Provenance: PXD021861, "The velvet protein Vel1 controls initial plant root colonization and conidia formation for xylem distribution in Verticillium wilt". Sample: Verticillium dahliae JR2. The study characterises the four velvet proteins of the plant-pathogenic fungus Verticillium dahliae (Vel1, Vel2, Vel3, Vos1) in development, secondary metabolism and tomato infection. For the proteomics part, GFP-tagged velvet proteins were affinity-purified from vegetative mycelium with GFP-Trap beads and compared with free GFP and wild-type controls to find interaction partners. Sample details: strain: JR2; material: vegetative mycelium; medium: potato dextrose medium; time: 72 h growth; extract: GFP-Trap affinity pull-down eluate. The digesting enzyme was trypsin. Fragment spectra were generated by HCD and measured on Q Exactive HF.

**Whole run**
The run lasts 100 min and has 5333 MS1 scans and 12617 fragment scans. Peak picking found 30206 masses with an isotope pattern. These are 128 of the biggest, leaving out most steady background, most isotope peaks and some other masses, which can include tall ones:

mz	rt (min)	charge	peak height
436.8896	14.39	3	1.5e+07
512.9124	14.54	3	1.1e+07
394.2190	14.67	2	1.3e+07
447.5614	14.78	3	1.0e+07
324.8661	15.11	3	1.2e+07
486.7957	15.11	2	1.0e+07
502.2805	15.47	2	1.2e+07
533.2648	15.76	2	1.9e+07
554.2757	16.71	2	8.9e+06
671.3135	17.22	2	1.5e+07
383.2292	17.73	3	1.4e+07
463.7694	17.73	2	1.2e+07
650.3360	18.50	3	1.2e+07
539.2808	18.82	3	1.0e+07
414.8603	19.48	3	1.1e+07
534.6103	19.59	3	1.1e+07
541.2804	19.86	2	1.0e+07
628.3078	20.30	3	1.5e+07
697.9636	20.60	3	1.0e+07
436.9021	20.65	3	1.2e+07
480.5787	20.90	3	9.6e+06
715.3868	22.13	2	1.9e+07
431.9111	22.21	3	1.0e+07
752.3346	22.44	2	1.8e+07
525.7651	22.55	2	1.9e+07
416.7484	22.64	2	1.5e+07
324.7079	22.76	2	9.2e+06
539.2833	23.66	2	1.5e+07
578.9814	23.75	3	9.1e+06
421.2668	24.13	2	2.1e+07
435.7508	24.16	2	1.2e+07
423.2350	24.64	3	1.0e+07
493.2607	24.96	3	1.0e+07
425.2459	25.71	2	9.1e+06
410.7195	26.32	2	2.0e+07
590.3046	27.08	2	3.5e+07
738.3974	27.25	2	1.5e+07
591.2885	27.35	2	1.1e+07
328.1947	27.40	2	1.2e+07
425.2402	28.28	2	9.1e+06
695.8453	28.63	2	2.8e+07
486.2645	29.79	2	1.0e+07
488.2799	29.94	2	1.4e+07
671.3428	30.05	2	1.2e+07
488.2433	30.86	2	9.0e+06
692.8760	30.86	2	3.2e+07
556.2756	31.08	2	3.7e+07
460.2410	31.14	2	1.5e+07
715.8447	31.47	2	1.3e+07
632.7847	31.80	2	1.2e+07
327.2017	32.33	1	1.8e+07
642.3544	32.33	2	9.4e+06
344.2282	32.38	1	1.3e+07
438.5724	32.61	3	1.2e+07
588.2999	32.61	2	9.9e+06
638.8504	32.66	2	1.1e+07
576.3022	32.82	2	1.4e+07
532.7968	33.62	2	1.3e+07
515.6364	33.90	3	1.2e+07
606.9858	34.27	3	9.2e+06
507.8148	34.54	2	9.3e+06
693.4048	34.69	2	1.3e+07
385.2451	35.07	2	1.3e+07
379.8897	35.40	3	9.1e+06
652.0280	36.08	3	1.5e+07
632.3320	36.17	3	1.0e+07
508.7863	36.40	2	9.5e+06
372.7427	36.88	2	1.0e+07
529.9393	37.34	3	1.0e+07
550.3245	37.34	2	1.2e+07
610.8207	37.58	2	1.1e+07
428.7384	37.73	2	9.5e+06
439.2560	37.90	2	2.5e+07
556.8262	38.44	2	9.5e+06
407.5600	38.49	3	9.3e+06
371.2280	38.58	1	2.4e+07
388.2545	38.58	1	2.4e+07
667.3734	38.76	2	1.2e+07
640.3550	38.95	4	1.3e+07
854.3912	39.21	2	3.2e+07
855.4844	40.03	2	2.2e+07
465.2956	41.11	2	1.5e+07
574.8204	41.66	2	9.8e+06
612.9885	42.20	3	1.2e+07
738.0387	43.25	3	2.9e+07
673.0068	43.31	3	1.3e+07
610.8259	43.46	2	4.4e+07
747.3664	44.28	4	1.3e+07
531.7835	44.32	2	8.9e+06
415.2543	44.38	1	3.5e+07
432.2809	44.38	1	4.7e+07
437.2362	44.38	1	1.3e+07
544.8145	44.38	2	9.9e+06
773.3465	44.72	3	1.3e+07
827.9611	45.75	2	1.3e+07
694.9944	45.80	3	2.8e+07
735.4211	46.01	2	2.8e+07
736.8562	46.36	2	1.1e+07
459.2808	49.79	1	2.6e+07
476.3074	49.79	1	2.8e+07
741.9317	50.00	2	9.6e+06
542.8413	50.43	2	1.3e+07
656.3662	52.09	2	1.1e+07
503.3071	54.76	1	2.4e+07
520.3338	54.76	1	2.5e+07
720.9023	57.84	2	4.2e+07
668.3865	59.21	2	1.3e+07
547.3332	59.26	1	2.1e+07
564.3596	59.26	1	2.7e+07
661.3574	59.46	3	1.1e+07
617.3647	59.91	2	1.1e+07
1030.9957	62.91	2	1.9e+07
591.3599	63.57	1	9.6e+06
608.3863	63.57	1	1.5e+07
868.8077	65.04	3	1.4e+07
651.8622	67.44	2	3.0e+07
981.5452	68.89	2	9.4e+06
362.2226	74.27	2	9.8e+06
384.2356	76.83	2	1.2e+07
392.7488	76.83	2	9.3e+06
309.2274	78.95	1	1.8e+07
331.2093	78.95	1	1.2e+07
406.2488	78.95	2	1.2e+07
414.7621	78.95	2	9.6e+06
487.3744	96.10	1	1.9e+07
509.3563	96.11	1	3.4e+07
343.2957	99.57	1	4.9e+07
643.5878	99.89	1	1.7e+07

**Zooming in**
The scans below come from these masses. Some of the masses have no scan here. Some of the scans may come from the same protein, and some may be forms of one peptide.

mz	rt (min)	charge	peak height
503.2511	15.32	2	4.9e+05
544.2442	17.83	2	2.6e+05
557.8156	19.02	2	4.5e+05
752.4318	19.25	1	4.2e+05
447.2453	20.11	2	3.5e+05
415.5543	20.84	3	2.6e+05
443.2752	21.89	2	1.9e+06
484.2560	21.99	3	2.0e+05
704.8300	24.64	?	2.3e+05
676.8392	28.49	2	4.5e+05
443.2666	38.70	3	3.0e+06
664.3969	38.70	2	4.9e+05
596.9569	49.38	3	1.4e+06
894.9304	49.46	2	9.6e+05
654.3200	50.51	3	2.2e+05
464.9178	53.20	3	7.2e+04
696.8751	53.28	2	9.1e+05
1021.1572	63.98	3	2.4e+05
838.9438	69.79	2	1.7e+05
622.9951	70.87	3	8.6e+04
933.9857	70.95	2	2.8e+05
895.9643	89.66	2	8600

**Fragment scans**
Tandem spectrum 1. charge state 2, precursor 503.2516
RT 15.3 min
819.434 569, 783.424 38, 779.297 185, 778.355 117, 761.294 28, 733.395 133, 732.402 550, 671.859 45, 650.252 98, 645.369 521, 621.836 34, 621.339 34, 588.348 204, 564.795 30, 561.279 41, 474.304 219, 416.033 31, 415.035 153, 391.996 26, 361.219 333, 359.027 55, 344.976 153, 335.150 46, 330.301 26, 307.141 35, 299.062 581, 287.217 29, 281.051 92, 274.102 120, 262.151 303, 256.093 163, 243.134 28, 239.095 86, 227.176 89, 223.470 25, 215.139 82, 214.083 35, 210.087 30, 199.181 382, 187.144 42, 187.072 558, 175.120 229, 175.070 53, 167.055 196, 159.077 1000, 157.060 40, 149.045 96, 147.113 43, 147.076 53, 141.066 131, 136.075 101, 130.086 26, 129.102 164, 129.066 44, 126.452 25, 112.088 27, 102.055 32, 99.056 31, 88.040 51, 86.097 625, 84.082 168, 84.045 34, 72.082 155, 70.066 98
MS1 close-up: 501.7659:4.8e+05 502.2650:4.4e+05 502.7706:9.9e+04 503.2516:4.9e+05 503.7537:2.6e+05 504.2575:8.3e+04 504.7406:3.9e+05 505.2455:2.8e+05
What each peak is: 159.08 a2 | 86.10 Imm-L/I | 819.43 y8 | 187.07 b2 | 732.40 y7 | 645.37 y6 | 361.22 y3 | 262.15 y2 | 175.12 y1 | 474.30 y4 | 588.35 y5 | 256.09 b3-H2O | 72.08 Imm-V | 274.10 b3 | 147.08 SS-CO internal | 175.07 SS internal | 88.04 a1 | 157.06 SS-H2O internal | 112.09 Imm-R-NH3
Match: DASSGNLVSR
P(correct): 0.99
Other possibilities: none

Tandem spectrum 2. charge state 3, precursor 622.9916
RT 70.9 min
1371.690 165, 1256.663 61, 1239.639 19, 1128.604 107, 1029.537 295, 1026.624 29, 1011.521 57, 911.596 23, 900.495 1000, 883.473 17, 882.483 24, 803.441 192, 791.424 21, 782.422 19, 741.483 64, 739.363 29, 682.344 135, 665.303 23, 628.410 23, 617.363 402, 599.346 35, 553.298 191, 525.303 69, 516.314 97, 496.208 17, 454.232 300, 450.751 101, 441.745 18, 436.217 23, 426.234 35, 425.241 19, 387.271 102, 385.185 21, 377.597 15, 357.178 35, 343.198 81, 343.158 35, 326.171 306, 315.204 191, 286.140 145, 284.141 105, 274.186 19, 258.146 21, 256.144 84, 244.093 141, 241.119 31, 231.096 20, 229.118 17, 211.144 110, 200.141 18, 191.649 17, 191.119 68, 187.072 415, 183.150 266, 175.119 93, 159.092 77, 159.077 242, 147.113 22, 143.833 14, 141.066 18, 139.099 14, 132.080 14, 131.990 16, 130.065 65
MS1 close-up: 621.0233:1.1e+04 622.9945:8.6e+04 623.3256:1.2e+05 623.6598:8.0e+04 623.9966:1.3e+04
What each peak is: 900.50 y7 | 187.07 b2 | 617.36 y5 | 326.17 PID internal | 454.23 PIDQ internal | 1029.54 y8 | 183.15 PI-CO internal | 159.08 a2 | 803.44 y6 | 553.30 PIDQV internal | 1371.69 y11 | 286.14 b3 | 244.09 DQ internal | 682.34 PIDQVE internal | 211.14 PI internal | 1128.60 y9 | 284.14 PW internal | 387.27 y3 | 450.75 y7 2+ | 516.31 y4 | 175.12 y1 | 256.14 PW-CO internal | 159.09 Imm-W | 1256.66 y10 | 1011.52 y8-H2O | 599.35 y5-H2O | 357.18 IDQ internal | 739.36 b7 | 882.48 y7-H2O | 791.42 y13 2+ | 385.19 PWT internal | 258.15 a3 | 231.10 TE internal | 425.24 VPID internal | 1239.64 y10-NH3 | 274.19 y2 | 441.75 y7-H2O 2+ | 229.12 ID internal | 883.47 y7-NH3
Match: DAVPIDQVEPWTEIVR
P(correct): 0.99
Other possibilities: none

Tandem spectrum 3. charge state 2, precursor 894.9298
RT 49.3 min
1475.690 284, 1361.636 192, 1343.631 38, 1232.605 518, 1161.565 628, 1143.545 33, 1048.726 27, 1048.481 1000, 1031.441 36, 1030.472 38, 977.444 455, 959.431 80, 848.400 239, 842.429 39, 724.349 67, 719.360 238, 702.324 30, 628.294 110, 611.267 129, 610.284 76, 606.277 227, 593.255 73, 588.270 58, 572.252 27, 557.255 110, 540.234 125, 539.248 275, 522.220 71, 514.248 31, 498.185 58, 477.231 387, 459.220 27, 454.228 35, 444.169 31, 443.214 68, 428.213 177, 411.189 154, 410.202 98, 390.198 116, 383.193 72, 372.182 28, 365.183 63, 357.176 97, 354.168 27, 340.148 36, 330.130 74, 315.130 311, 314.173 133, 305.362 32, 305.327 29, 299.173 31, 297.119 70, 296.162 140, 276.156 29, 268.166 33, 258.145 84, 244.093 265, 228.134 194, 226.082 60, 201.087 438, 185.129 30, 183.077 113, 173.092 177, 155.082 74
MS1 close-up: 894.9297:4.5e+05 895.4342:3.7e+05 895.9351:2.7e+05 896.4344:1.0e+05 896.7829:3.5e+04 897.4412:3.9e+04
What each peak is: 1048.48 y9 | 1161.57 y10 | 1232.61 y11 | 977.44 y8 | 201.09 b2 | 477.23 y4 | 315.13 NEA internal | 1475.69 y13 | 539.25 b5-H2O | 244.09 NE internal | 848.40 y7 | 719.36 y6 | 606.28 y5 | 228.13 LN internal | 1361.64 y12 | 173.09 a2 | 428.21 b4 | 411.19 b4-NH3 | 296.16 b3-H2O | 314.17 b3 | 611.27 b6-NH3 | 540.23 b5-NH3 | 390.20 y3 | 183.08 b2-H2O | 628.29 b6 | 557.26 b5 | 410.20 b4-H2O | 357.18 LNE internal | 258.15 y2-H2O | 959.43 y8-H2O | 610.28 b6-H2O | 330.13 AEE internal | 297.12 NEA-H2O internal | 443.21 LAEE internal | 724.35 b7-NH3 | 226.08 NE-H2O internal | 588.27 y5-H2O | 1030.47 y9-H2O | 1343.63 y12-H2O | 1143.55 y10-H2O | 299.17 ALN internal | 185.13 AL internal | 276.16 y2 | 459.22 y4-H2O
Match: EALNEALAEELESNEK
P(correct): 0.99
Other possibilities: none

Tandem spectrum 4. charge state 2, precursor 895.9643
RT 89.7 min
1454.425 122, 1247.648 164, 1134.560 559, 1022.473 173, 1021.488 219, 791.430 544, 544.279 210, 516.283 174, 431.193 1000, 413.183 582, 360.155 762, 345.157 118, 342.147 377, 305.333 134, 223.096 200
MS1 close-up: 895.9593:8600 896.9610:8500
What each peak is: 431.19 b4 | 360.16 b3 | 413.18 b4-H2O | 1134.56 y10 | 791.43 y7 | 342.15 b3-H2O | 1021.49 y9 | 544.28 b5 | 516.28 a5 | 1247.65 y11
Match: [-17.0265]-QFTAIIIDDPFELTGK
P(correct): 0.90
Other possibilities: none

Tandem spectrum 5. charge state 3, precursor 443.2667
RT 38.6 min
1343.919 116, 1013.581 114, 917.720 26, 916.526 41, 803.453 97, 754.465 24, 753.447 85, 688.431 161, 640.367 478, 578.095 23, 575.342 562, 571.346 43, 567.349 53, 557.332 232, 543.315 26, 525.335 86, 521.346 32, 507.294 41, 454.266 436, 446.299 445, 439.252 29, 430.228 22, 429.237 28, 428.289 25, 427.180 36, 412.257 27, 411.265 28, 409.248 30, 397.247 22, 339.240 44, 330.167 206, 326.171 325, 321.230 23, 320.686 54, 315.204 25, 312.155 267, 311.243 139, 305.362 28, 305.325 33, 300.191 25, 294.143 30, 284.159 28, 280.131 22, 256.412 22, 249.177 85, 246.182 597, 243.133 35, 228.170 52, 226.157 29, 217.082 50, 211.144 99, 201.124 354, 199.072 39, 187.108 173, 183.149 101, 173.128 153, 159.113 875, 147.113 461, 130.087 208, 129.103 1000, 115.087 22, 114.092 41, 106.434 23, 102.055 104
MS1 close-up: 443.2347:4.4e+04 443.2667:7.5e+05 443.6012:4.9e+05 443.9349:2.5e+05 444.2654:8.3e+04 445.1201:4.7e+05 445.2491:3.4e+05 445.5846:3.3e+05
What each peak is: 129.10 y1-H2O | 159.11 a2 | 246.18 y2 | 575.34 y5 | 640.37 b6 | 147.11 y1 | 446.30 y4 | 454.27 KPLD internal | 201.12 SI internal | 326.17 PLD internal | 312.16 IES-H2O internal | 557.33 y5-H2O | 130.09 y1-NH3 | 330.17 IES internal | 187.11 b2 | 688.43 y6 | 173.13 SI-CO internal | 1013.58 y9 | 102.06 Imm-E | 183.15 PL-CO internal | 211.14 PL internal | 803.45 y7 | 525.34 b5 | 753.45 b7 | 320.69 b6 2+ | 228.17 y2-H2O | 217.08 ES internal | 339.24 KPL internal | 571.35 y10 2+ | 507.29 y9 2+ | 199.07 ES-H2O internal | 243.13 IE internal | 226.16 KP internal | 429.24 ESIV internal | 412.26 b4 | 315.20 b3 | 300.19 SIV internal | 428.29 y4-H2O
Match: SVKPLDIESIVK
P(correct): 0.99
Other possibilities: none

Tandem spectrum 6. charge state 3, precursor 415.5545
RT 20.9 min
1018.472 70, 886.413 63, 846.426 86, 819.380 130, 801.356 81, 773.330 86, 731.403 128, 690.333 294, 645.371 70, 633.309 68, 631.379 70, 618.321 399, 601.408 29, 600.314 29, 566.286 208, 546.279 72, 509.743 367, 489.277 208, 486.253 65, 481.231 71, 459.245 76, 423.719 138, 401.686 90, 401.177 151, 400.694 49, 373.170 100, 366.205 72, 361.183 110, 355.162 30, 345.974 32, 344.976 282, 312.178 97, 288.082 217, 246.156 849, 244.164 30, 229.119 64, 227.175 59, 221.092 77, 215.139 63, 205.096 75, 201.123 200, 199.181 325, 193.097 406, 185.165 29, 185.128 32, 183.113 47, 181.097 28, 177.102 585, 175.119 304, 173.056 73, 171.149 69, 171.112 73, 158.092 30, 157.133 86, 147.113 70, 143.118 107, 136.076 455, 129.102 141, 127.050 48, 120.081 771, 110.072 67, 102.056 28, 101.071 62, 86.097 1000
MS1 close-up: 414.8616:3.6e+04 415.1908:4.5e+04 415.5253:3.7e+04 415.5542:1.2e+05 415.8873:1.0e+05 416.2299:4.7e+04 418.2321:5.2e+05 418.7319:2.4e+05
What each peak is: 86.10 Imm-L/I | 246.16 y2 | 618.32 y5 | 509.74 y9 2+ | 199.18 a2 | 175.12 y1 | 288.08 GDD internal | 566.29 y10 2+ | 489.28 y4 | 201.12 DI-CO internal | 423.72 y7 2+ | 731.40 y6 | 361.18 y3 | 143.12 LG-CO internal | 373.17 EKD internal | 846.43 y7 | 171.11 LG internal | 173.06 GD internal | 366.21 y6 2+ | 481.23 y8 2+ | 1018.47 y9 | 486.25 DIEK internal | 229.12 DI internal | 227.18 b2 | 158.09 y1-NH3 | 355.16 EKD-H2O internal | 600.31 y5-H2O | 102.06 Imm-E | 181.10 y3 2+
Match: ILGDDIEKDAR
P(correct): 0.99
Other possibilities: none
Probably mixed in: GFGYEGSSFHR, charge 3, m/z 415.19; its peaks: 205.10 b2 | 312.18 y2 | 459.25 y3 | 546.28 y4 | 633.31 y5 | 690.33 y6

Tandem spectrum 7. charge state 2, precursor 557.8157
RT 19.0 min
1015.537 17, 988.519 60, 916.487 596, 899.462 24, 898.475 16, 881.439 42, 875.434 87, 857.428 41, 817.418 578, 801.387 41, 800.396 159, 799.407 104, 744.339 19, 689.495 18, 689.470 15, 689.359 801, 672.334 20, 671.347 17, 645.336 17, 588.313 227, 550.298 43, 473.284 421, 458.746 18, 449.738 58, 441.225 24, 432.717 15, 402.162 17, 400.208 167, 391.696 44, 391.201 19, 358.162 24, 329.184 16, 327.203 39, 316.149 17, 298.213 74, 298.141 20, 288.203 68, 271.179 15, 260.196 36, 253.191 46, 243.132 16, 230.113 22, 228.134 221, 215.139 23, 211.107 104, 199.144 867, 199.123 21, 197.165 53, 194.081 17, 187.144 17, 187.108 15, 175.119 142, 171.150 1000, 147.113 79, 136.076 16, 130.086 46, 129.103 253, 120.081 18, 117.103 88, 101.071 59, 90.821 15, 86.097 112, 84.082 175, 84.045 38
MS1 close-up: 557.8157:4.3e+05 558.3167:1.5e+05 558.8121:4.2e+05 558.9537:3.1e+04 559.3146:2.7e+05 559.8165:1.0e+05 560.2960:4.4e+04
What each peak is: 171.15 a2 | 199.14 b2 | 689.36 y6 | 916.49 y8 | 817.42 y7 | 473.28 y4 | 588.31 y5 | 228.13 VQ internal | 400.21 y7-H2O 2+ | 800.40 y7-NH3 | 175.12 y1 | 86.10 Imm-L/I | 799.41 y7-H2O | 298.21 b3 | 288.20 y2 | 101.07 Imm-Q | 449.74 y8-H2O 2+ | 327.20 VVQ internal | 84.05 Imm-Q-NH3 | 899.46 y8-NH3 | 230.11 QT internal | 672.33 y6-NH3 | 458.75 y8 2+ | 671.35 y6-H2O | 402.16 QTDG internal | 329.18 VQT internal | 898.48 y8-H2O | 271.18 y2-NH3
Match: VVVQTDGQLR
P(correct): 0.99
Other possibilities: none

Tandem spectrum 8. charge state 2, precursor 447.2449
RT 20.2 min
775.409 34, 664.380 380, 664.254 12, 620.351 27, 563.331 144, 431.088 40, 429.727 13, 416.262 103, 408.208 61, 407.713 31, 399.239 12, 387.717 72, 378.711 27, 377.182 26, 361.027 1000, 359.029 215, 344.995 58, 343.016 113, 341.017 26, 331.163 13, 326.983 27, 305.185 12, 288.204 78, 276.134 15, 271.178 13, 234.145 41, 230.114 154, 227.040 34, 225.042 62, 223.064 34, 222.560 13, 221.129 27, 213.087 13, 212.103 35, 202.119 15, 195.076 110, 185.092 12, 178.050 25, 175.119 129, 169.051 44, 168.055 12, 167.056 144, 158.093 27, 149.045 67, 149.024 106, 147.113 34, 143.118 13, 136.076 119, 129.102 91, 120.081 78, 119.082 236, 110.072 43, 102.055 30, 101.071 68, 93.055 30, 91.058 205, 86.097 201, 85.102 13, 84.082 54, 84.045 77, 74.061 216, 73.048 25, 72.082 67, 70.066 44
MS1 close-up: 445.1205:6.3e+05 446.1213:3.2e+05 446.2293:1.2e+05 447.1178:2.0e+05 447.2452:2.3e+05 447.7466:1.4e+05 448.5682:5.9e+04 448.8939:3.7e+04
What each peak is: 664.38 y5 | 74.06 a1 | 86.10 Imm-L/I | 230.11 b2 | 563.33 y4 | 175.12 y1 | 416.26 y3 | 288.20 y2 | 120.08 Imm-F | 84.05 Imm-Q-NH3 | 387.72 y6-H2O 2+ | 101.07 Imm-Q | 212.10 b2-H2O | 775.41 y6-NH3 | 158.09 y1-NH3 | 377.18 QTF internal | 202.12 a2 | 213.09 b2-NH3 | 271.18 y2-NH3 | 331.16 b3 | 399.24 y3-NH3
Match: TQTFQIR
P(correct): 0.99
Other possibilities: none

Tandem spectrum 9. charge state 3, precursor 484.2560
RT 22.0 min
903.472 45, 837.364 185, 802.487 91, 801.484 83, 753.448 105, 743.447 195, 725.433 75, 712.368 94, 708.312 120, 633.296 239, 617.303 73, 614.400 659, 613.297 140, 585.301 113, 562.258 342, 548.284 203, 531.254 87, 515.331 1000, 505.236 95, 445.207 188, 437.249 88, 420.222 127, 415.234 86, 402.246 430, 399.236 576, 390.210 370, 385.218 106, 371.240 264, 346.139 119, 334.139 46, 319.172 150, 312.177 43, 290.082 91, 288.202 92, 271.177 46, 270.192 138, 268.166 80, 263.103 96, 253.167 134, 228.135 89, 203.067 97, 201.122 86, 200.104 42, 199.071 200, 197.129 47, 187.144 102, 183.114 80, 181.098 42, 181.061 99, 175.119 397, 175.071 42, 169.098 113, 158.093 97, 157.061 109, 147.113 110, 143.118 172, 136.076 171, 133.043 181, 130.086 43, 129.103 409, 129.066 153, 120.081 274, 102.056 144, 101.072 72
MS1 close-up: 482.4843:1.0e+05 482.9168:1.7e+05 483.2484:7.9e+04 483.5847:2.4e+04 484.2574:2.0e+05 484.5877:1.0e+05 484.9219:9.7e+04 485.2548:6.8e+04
What each peak is: 515.33 y4 | 614.40 y5 | 402.25 y3 | 175.12 y1 | 548.28 b5 | 743.45 y6 | 837.36 b7 | 133.04 Imm-C(cam) | 136.08 Imm-Y | 102.06 Imm-E | 270.19 y2-H2O | 420.22 b4 | 708.31 b6 | 385.22 y3-NH3 | 158.09 y1-NH3 | 288.20 y2 | 531.25 b5-NH3 | 725.43 y6-H2O | 101.07 Imm-Q | 271.18 y2-NH3 | 903.47 y7
Match: KYGAQC[+57.0215]EVINLR
P(correct): 0.99
Other possibilities: none

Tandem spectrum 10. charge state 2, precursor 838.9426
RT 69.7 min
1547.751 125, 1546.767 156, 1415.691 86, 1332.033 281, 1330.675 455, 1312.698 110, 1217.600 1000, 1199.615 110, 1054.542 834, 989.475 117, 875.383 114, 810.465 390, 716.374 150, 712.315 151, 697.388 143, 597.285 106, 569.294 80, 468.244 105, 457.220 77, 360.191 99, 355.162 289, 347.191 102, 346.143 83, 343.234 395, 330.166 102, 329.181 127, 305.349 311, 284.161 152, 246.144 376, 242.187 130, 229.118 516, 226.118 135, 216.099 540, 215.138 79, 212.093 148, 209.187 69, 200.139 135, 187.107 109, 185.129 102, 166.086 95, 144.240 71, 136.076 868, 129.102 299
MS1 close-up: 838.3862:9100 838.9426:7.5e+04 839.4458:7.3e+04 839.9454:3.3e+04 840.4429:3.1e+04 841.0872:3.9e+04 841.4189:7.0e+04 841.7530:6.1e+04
What each peak is: 1217.60 b10 | 136.08 Imm-Y | 1054.54 b9 | 216.10 TN internal | 229.12 y2-NH3 | 1330.68 b11 | 343.23 b3 | 810.47 b7 | 246.14 y2 | 355.16 PQE internal | 712.32 PQEIED internal | 716.37 b12 2+ | 697.39 b6 | 226.12 PQ internal | 242.19 b2 | 329.18 y3-H2O | 1312.70 b11-H2O | 1199.62 b10-H2O | 597.29 PQEIE internal | 468.24 PQEI internal | 347.19 y3 | 330.17 y3-NH3 | 215.14 LT internal
Match: KLTPQEIEDYLTNL
P(correct): 0.99
Other possibilities: none

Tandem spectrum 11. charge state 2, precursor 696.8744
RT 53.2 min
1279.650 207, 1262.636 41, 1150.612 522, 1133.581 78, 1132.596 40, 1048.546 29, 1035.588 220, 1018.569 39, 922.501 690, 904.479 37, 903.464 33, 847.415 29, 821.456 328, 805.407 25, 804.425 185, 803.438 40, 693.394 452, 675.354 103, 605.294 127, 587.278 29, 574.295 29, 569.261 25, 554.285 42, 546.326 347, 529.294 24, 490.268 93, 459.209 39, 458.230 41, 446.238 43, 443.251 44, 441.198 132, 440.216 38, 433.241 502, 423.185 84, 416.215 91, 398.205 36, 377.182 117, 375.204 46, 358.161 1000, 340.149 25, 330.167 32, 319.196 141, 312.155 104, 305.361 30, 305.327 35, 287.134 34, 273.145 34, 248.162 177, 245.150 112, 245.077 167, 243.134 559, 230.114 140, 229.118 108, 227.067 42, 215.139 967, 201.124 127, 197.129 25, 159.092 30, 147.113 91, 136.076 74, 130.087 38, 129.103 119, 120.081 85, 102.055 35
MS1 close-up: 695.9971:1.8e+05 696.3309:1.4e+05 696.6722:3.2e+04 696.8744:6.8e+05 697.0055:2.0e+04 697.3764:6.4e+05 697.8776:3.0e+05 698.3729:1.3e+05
What each peak is: 358.16 b3 | 215.14 a2 | 922.50 y8 | 243.13 b2 | 1150.61 y10 | 433.24 y4 | 693.39 y6 | 546.33 y5 | 821.46 y7 | 1035.59 y9 | 1279.65 y11 | 804.43 y7-NH3 | 248.16 y2 | 245.08 ED internal | 319.20 y3 | 230.11 TQ internal | 201.12 DL-CO internal | 129.10 y1-H2O | 377.18 TQF internal | 229.12 DL internal | 490.27 LTQF internal | 147.11 y1 | 416.22 y4-NH3 | 120.08 Imm-F | 1133.58 y10-NH3 | 375.20 FIN internal | 446.24 FINA internal | 227.07 ED-H2O internal | 554.29 b5-H2O | 1262.64 y11-NH3 | 803.44 y7-H2O | 1132.60 y10-H2O | 459.21 EDLT internal | 1018.57 y9-NH3 | 130.09 y1-NH3 | 102.06 Imm-E | 287.13 NAT internal | 330.17 a3 | 847.42 b7 | 340.15 b3-H2O | 529.29 y5-NH3
Match: IEDLTQFINATK
P(correct): 0.99
Other possibilities: none

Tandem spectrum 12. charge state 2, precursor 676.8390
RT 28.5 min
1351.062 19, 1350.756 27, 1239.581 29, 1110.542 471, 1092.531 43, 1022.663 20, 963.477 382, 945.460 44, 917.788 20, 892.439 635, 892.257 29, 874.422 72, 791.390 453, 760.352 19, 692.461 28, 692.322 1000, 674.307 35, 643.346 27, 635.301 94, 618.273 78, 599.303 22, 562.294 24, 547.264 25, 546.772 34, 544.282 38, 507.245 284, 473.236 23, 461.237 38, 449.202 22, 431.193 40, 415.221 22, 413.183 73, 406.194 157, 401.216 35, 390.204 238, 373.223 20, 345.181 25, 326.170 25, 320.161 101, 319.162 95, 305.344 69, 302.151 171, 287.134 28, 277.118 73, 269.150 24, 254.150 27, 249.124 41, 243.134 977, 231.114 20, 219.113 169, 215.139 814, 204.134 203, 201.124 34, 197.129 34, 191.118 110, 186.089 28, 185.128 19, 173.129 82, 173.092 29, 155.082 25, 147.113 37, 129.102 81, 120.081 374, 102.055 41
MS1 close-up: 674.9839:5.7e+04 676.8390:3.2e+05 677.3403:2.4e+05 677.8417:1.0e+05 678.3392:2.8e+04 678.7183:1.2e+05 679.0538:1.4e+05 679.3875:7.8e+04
What each peak is: 692.32 y7 | 243.13 b2 | 215.14 a2 | 892.44 y9 | 1110.54 y11 | 791.39 y8 | 963.48 y10 | 120.08 Imm-F | 507.25 y5 | 390.20 b3 | 204.13 y2 | 302.15 FAT-H2O internal | 219.11 FA internal | 406.19 y4 | 191.12 FA-CO internal | 320.16 FAT internal | 319.16 y3 | 635.30 y6 | 173.13 TV-CO internal | 129.10 y1-H2O | 618.27 y6-NH3 | 277.12 EF internal | 874.42 y9-H2O | 945.46 y10-H2O | 1092.53 y11-H2O | 102.06 Imm-E | 249.12 EF-CO internal | 461.24 b4 | 544.28 b5-H2O | 147.11 y1 | 674.31 y7-H2O | 201.12 TV internal | 546.77 y11-H2O 2+ | 173.09 AT internal | 1239.58 y12 | 287.13 GQT internal | 186.09 GQ internal | 643.35 b6-H2O | 547.26 y11-NH3 2+ | 155.08 AT-H2O internal | 473.24 y10-H2O 2+ | 449.20 EFAT internal
Match: LEFATVGQTSDGK
P(correct): 0.99
Other possibilities: none

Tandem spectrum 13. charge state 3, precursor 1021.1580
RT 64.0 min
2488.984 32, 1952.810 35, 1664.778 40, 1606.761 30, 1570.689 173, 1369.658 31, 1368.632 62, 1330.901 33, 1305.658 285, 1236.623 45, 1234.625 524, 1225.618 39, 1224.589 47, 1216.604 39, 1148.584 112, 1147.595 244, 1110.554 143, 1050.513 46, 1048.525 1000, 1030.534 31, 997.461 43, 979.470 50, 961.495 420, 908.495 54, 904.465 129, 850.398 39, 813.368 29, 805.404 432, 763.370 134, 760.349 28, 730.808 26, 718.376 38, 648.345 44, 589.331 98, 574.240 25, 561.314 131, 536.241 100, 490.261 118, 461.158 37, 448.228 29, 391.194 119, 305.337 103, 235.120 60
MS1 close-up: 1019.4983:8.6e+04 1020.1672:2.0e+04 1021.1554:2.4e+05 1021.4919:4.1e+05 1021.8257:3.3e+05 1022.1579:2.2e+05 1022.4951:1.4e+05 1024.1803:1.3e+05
What each peak is: 1048.53 y10 | 1234.63 y12 | 805.40 y7 | 961.50 y9 | 1305.66 y13 | 1147.60 y11 | 1570.69 b15 | 1110.55 b10 | 763.37 b7 | 561.31 PHVNI internal | 904.47 y8 | 391.19 y3 | 490.26 y4 | 536.24 b5 | 589.33 y5 | 235.12 PH internal | 979.47 b9-H2O | 1224.59 b11 | 648.35 PHVNIS internal | 997.46 b9 | 850.40 b8 | 1216.60 y12-H2O | 718.38 y6 | 1030.53 y10-H2O | 1606.76 y15 | 448.23 PHVN internal
Match: SDPHVNISFINSSGDWASVSGVSEVVTDR
P(correct): 0.99
Other possibilities: none

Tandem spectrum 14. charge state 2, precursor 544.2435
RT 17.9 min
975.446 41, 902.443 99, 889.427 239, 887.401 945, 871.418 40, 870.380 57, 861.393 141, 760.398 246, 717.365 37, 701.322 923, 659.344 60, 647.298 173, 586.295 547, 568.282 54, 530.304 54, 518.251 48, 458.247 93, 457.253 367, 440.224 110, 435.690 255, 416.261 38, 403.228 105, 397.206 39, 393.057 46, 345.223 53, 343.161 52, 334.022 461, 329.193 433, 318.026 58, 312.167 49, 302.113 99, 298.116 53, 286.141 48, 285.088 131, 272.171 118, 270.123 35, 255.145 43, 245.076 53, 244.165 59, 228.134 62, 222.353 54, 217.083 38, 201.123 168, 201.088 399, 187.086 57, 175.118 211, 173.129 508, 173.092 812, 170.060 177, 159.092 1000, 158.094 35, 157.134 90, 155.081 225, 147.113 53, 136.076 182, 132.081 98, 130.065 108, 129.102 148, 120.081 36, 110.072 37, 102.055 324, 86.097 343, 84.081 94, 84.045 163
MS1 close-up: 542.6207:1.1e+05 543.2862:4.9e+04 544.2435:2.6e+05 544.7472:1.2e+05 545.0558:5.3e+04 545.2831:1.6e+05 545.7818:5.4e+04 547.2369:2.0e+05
What each peak is: 159.09 Imm-W | 887.40 y7 | 701.32 y6 | 173.09 a2 | 586.30 y5 | 329.19 y3 | 201.09 b2 | 457.25 y4 | 102.06 Imm-E | 435.69 y7-NH3 2+ | 155.08 GP internal | 175.12 y1 | 84.05 Imm-E-H2O | 272.17 y2 | 440.22 y4-NH3 | 302.11 WD internal | 870.38 y7-NH3 | 568.28 y5-H2O | 245.08 DE internal | 312.17 y3-NH3 | 255.15 y2-NH3 | 217.08 DE-CO internal | 158.09 y1-NH3
Match: AEWDEQGPR
P(correct): 0.99
Other possibilities: none
Probably mixed in: LNDVEDVER, charge 2, m/z 544.76; its peaks: 228.13 b2 | 343.16 b3 | 403.23 y3 | 647.30 y5 | 861.39 y7

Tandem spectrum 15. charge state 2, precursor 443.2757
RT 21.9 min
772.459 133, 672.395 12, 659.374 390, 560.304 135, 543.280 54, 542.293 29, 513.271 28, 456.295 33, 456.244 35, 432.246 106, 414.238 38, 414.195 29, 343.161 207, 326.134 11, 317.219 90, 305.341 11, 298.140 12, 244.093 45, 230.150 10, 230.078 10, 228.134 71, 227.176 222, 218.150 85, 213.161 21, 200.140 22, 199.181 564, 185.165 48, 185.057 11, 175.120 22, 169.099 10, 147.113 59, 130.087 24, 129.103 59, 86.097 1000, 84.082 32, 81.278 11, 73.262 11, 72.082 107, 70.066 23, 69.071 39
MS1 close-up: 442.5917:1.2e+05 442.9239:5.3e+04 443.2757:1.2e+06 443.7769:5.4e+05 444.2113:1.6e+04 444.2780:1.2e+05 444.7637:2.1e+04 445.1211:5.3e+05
What each peak is: 86.10 Imm-L/I | 199.18 a2 | 659.37 y6 | 227.18 b2 | 343.16 VQD internal | 560.30 y5 | 772.46 y7 | 72.08 Imm-V | 432.25 y4 | 317.22 y3 | 218.15 y2 | 228.13 VQ internal | 129.10 y1-H2O | 147.11 y1 | 543.28 y5-NH3 | 185.17 LV-CO internal | 244.09 QD internal | 414.24 y4-H2O | 456.24 LVQD internal | 84.08 Imm-K-NH3 | 542.29 y5-H2O | 130.09 y1-NH3 | 200.14 y2-H2O | 213.16 LV internal
Match: ILVQDVAK
P(correct): 0.99
Other possibilities: none

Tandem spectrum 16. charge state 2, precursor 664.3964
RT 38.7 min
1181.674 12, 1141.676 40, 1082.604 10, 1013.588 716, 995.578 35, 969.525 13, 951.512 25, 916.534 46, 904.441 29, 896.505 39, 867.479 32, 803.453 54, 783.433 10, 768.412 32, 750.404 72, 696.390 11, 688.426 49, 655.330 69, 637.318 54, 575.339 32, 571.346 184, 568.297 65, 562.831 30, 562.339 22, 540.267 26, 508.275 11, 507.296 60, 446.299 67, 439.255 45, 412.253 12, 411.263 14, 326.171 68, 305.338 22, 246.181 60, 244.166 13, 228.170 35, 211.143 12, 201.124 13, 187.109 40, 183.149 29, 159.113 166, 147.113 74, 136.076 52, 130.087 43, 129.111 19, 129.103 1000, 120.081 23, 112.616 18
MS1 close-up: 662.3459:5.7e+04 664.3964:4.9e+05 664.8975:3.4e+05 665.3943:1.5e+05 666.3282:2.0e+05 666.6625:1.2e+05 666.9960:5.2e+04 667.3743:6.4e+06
Same neutral mass as scan 5, at another charge and at about the same time. Shared peaks include that scan's y2, y4, y5, y6, y7, y9, y9 2+ and y10 2+.
What each peak is: 129.10 y1-H2O | 1013.59 y9 | 571.35 y10 2+ | 159.11 a2 | 147.11 y1 | 655.33 PLDIES internal | 326.17 PLD internal | 446.30 y4 | 568.30 PLDIE internal | 507.30 y9 2+ | 246.18 y2 | 803.45 y7 | 688.43 y6 | 916.53 y8 | 439.26 PLDI internal | 130.09 y1-NH3 | 187.11 b2 | 1141.68 y10 | 228.17 y2-H2O | 995.58 y9-H2O | 575.34 y5 | 562.83 y10-NH3 2+ | 183.15 PL-CO internal | 951.51 b9-H2O | 562.34 y10-H2O 2+ | 201.12 SI internal | 969.53 b9 | 211.14 PL internal | 1181.67 b11 | 412.25 b4 | 1082.60 b10
Match: SVKPLDIESIVK
P(correct): 0.99
Other possibilities: none

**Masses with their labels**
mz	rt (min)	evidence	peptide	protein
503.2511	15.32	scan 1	DASSGNLVSR	General stress protein FMN-binding split barrel domain-containing protein (A0A2J8C8N8)
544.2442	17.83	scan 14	AEWDEQGPR	Actin-related protein 2 (A0A2J8C2V5)
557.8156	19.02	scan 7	VVVQTDGQLR	Glutamate synthase [NADH] (A0AA44WRF6)
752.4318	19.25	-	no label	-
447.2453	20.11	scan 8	TQTFQIR	Vacuolar aminopeptidase 1 (A0AA44WFG0)
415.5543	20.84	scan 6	ILGDDIEKDAR	Glutamate synthase [NADH] (A0AA44WRF6)
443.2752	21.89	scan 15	ILVQDVAK	Proteasome subunit alpha type (A0A2J8E143)
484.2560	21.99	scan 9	KYGAQC[+57.0215]EVINLR	Pyruvate dehydrogenase E1 component subunit beta (A0A2J8DTF1)
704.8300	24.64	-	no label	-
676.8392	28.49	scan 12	LEFATVGQTSDGK	Proteasome subunit alpha type (A0A2J8FMZ3)
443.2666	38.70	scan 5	SVKPLDIESIVK	Pyruvate dehydrogenase E1 component subunit beta (A0A2J8DTF1)
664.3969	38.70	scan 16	SVKPLDIESIVK	Pyruvate dehydrogenase E1 component subunit beta (A0A2J8DTF1)
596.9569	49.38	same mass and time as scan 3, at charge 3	EALNEALAEELESNEK	Pyruvate dehydrogenase E1 component subunit beta (A0A2J8DTF1)
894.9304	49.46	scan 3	EALNEALAEELESNEK	Pyruvate dehydrogenase E1 component subunit beta (A0A2J8DTF1)
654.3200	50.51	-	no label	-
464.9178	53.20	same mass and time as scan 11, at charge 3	IEDLTQFINATK	General stress protein FMN-binding split barrel domain-containing protein (A0A2J8C8N8)
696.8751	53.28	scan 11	IEDLTQFINATK	General stress protein FMN-binding split barrel domain-containing protein (A0A2J8C8N8)
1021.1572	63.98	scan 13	SDPHVNISFINSSGDWASVSGVSEVVTDR	General stress protein FMN-binding split barrel domain-containing protein (A0A2J8C8N8)
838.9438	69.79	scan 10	KLTPQEIEDYLTNL	Proteasome subunit alpha type (A0A2J8E143)
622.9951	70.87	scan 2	DAVPIDQVEPWTEIVR	Glutamate synthase [NADH] (A0AA44WRF6)
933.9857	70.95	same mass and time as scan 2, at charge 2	DAVPIDQVEPWTEIVR	Glutamate synthase [NADH] (A0AA44WRF6)
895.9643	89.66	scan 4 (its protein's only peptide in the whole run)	[-17.0265]-QFTAIIIDDPFELTGK	Translation initiation factor eIF2B subunit delta (A0AA44WH57) (rests on one peptide)

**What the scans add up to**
- Scans 1, 11 and 13: 3 peptides of General stress protein FMN-binding split barrel domain-containing protein (BJF96_g3520, A0A2J8C8N8). These scans cover residues 33-44, 52-61 and 91-119 of its 211 residues.
- Scans 2, 6 and 7: 3 peptides of Glutamate synthase [NADH] (BJF96_g897, A0AA44WRF6). These scans cover residues 918-933, 1147-1156 and 2028-2038 of its 2118 residues.
- Scans 3, 5, 9 and 16: 3 peptides of Pyruvate dehydrogenase E1 component subunit beta (BJF96_g3642, A0A2J8DTF1). These scans cover residues 56-71 and 278-301 of its 378 residues.
- Scans 10 and 15: 2 peptides of Proteasome subunit alpha type (BJF96_g337, A0A2J8E143). These scans cover residues 109-116 and 264-277 of its 277 residues.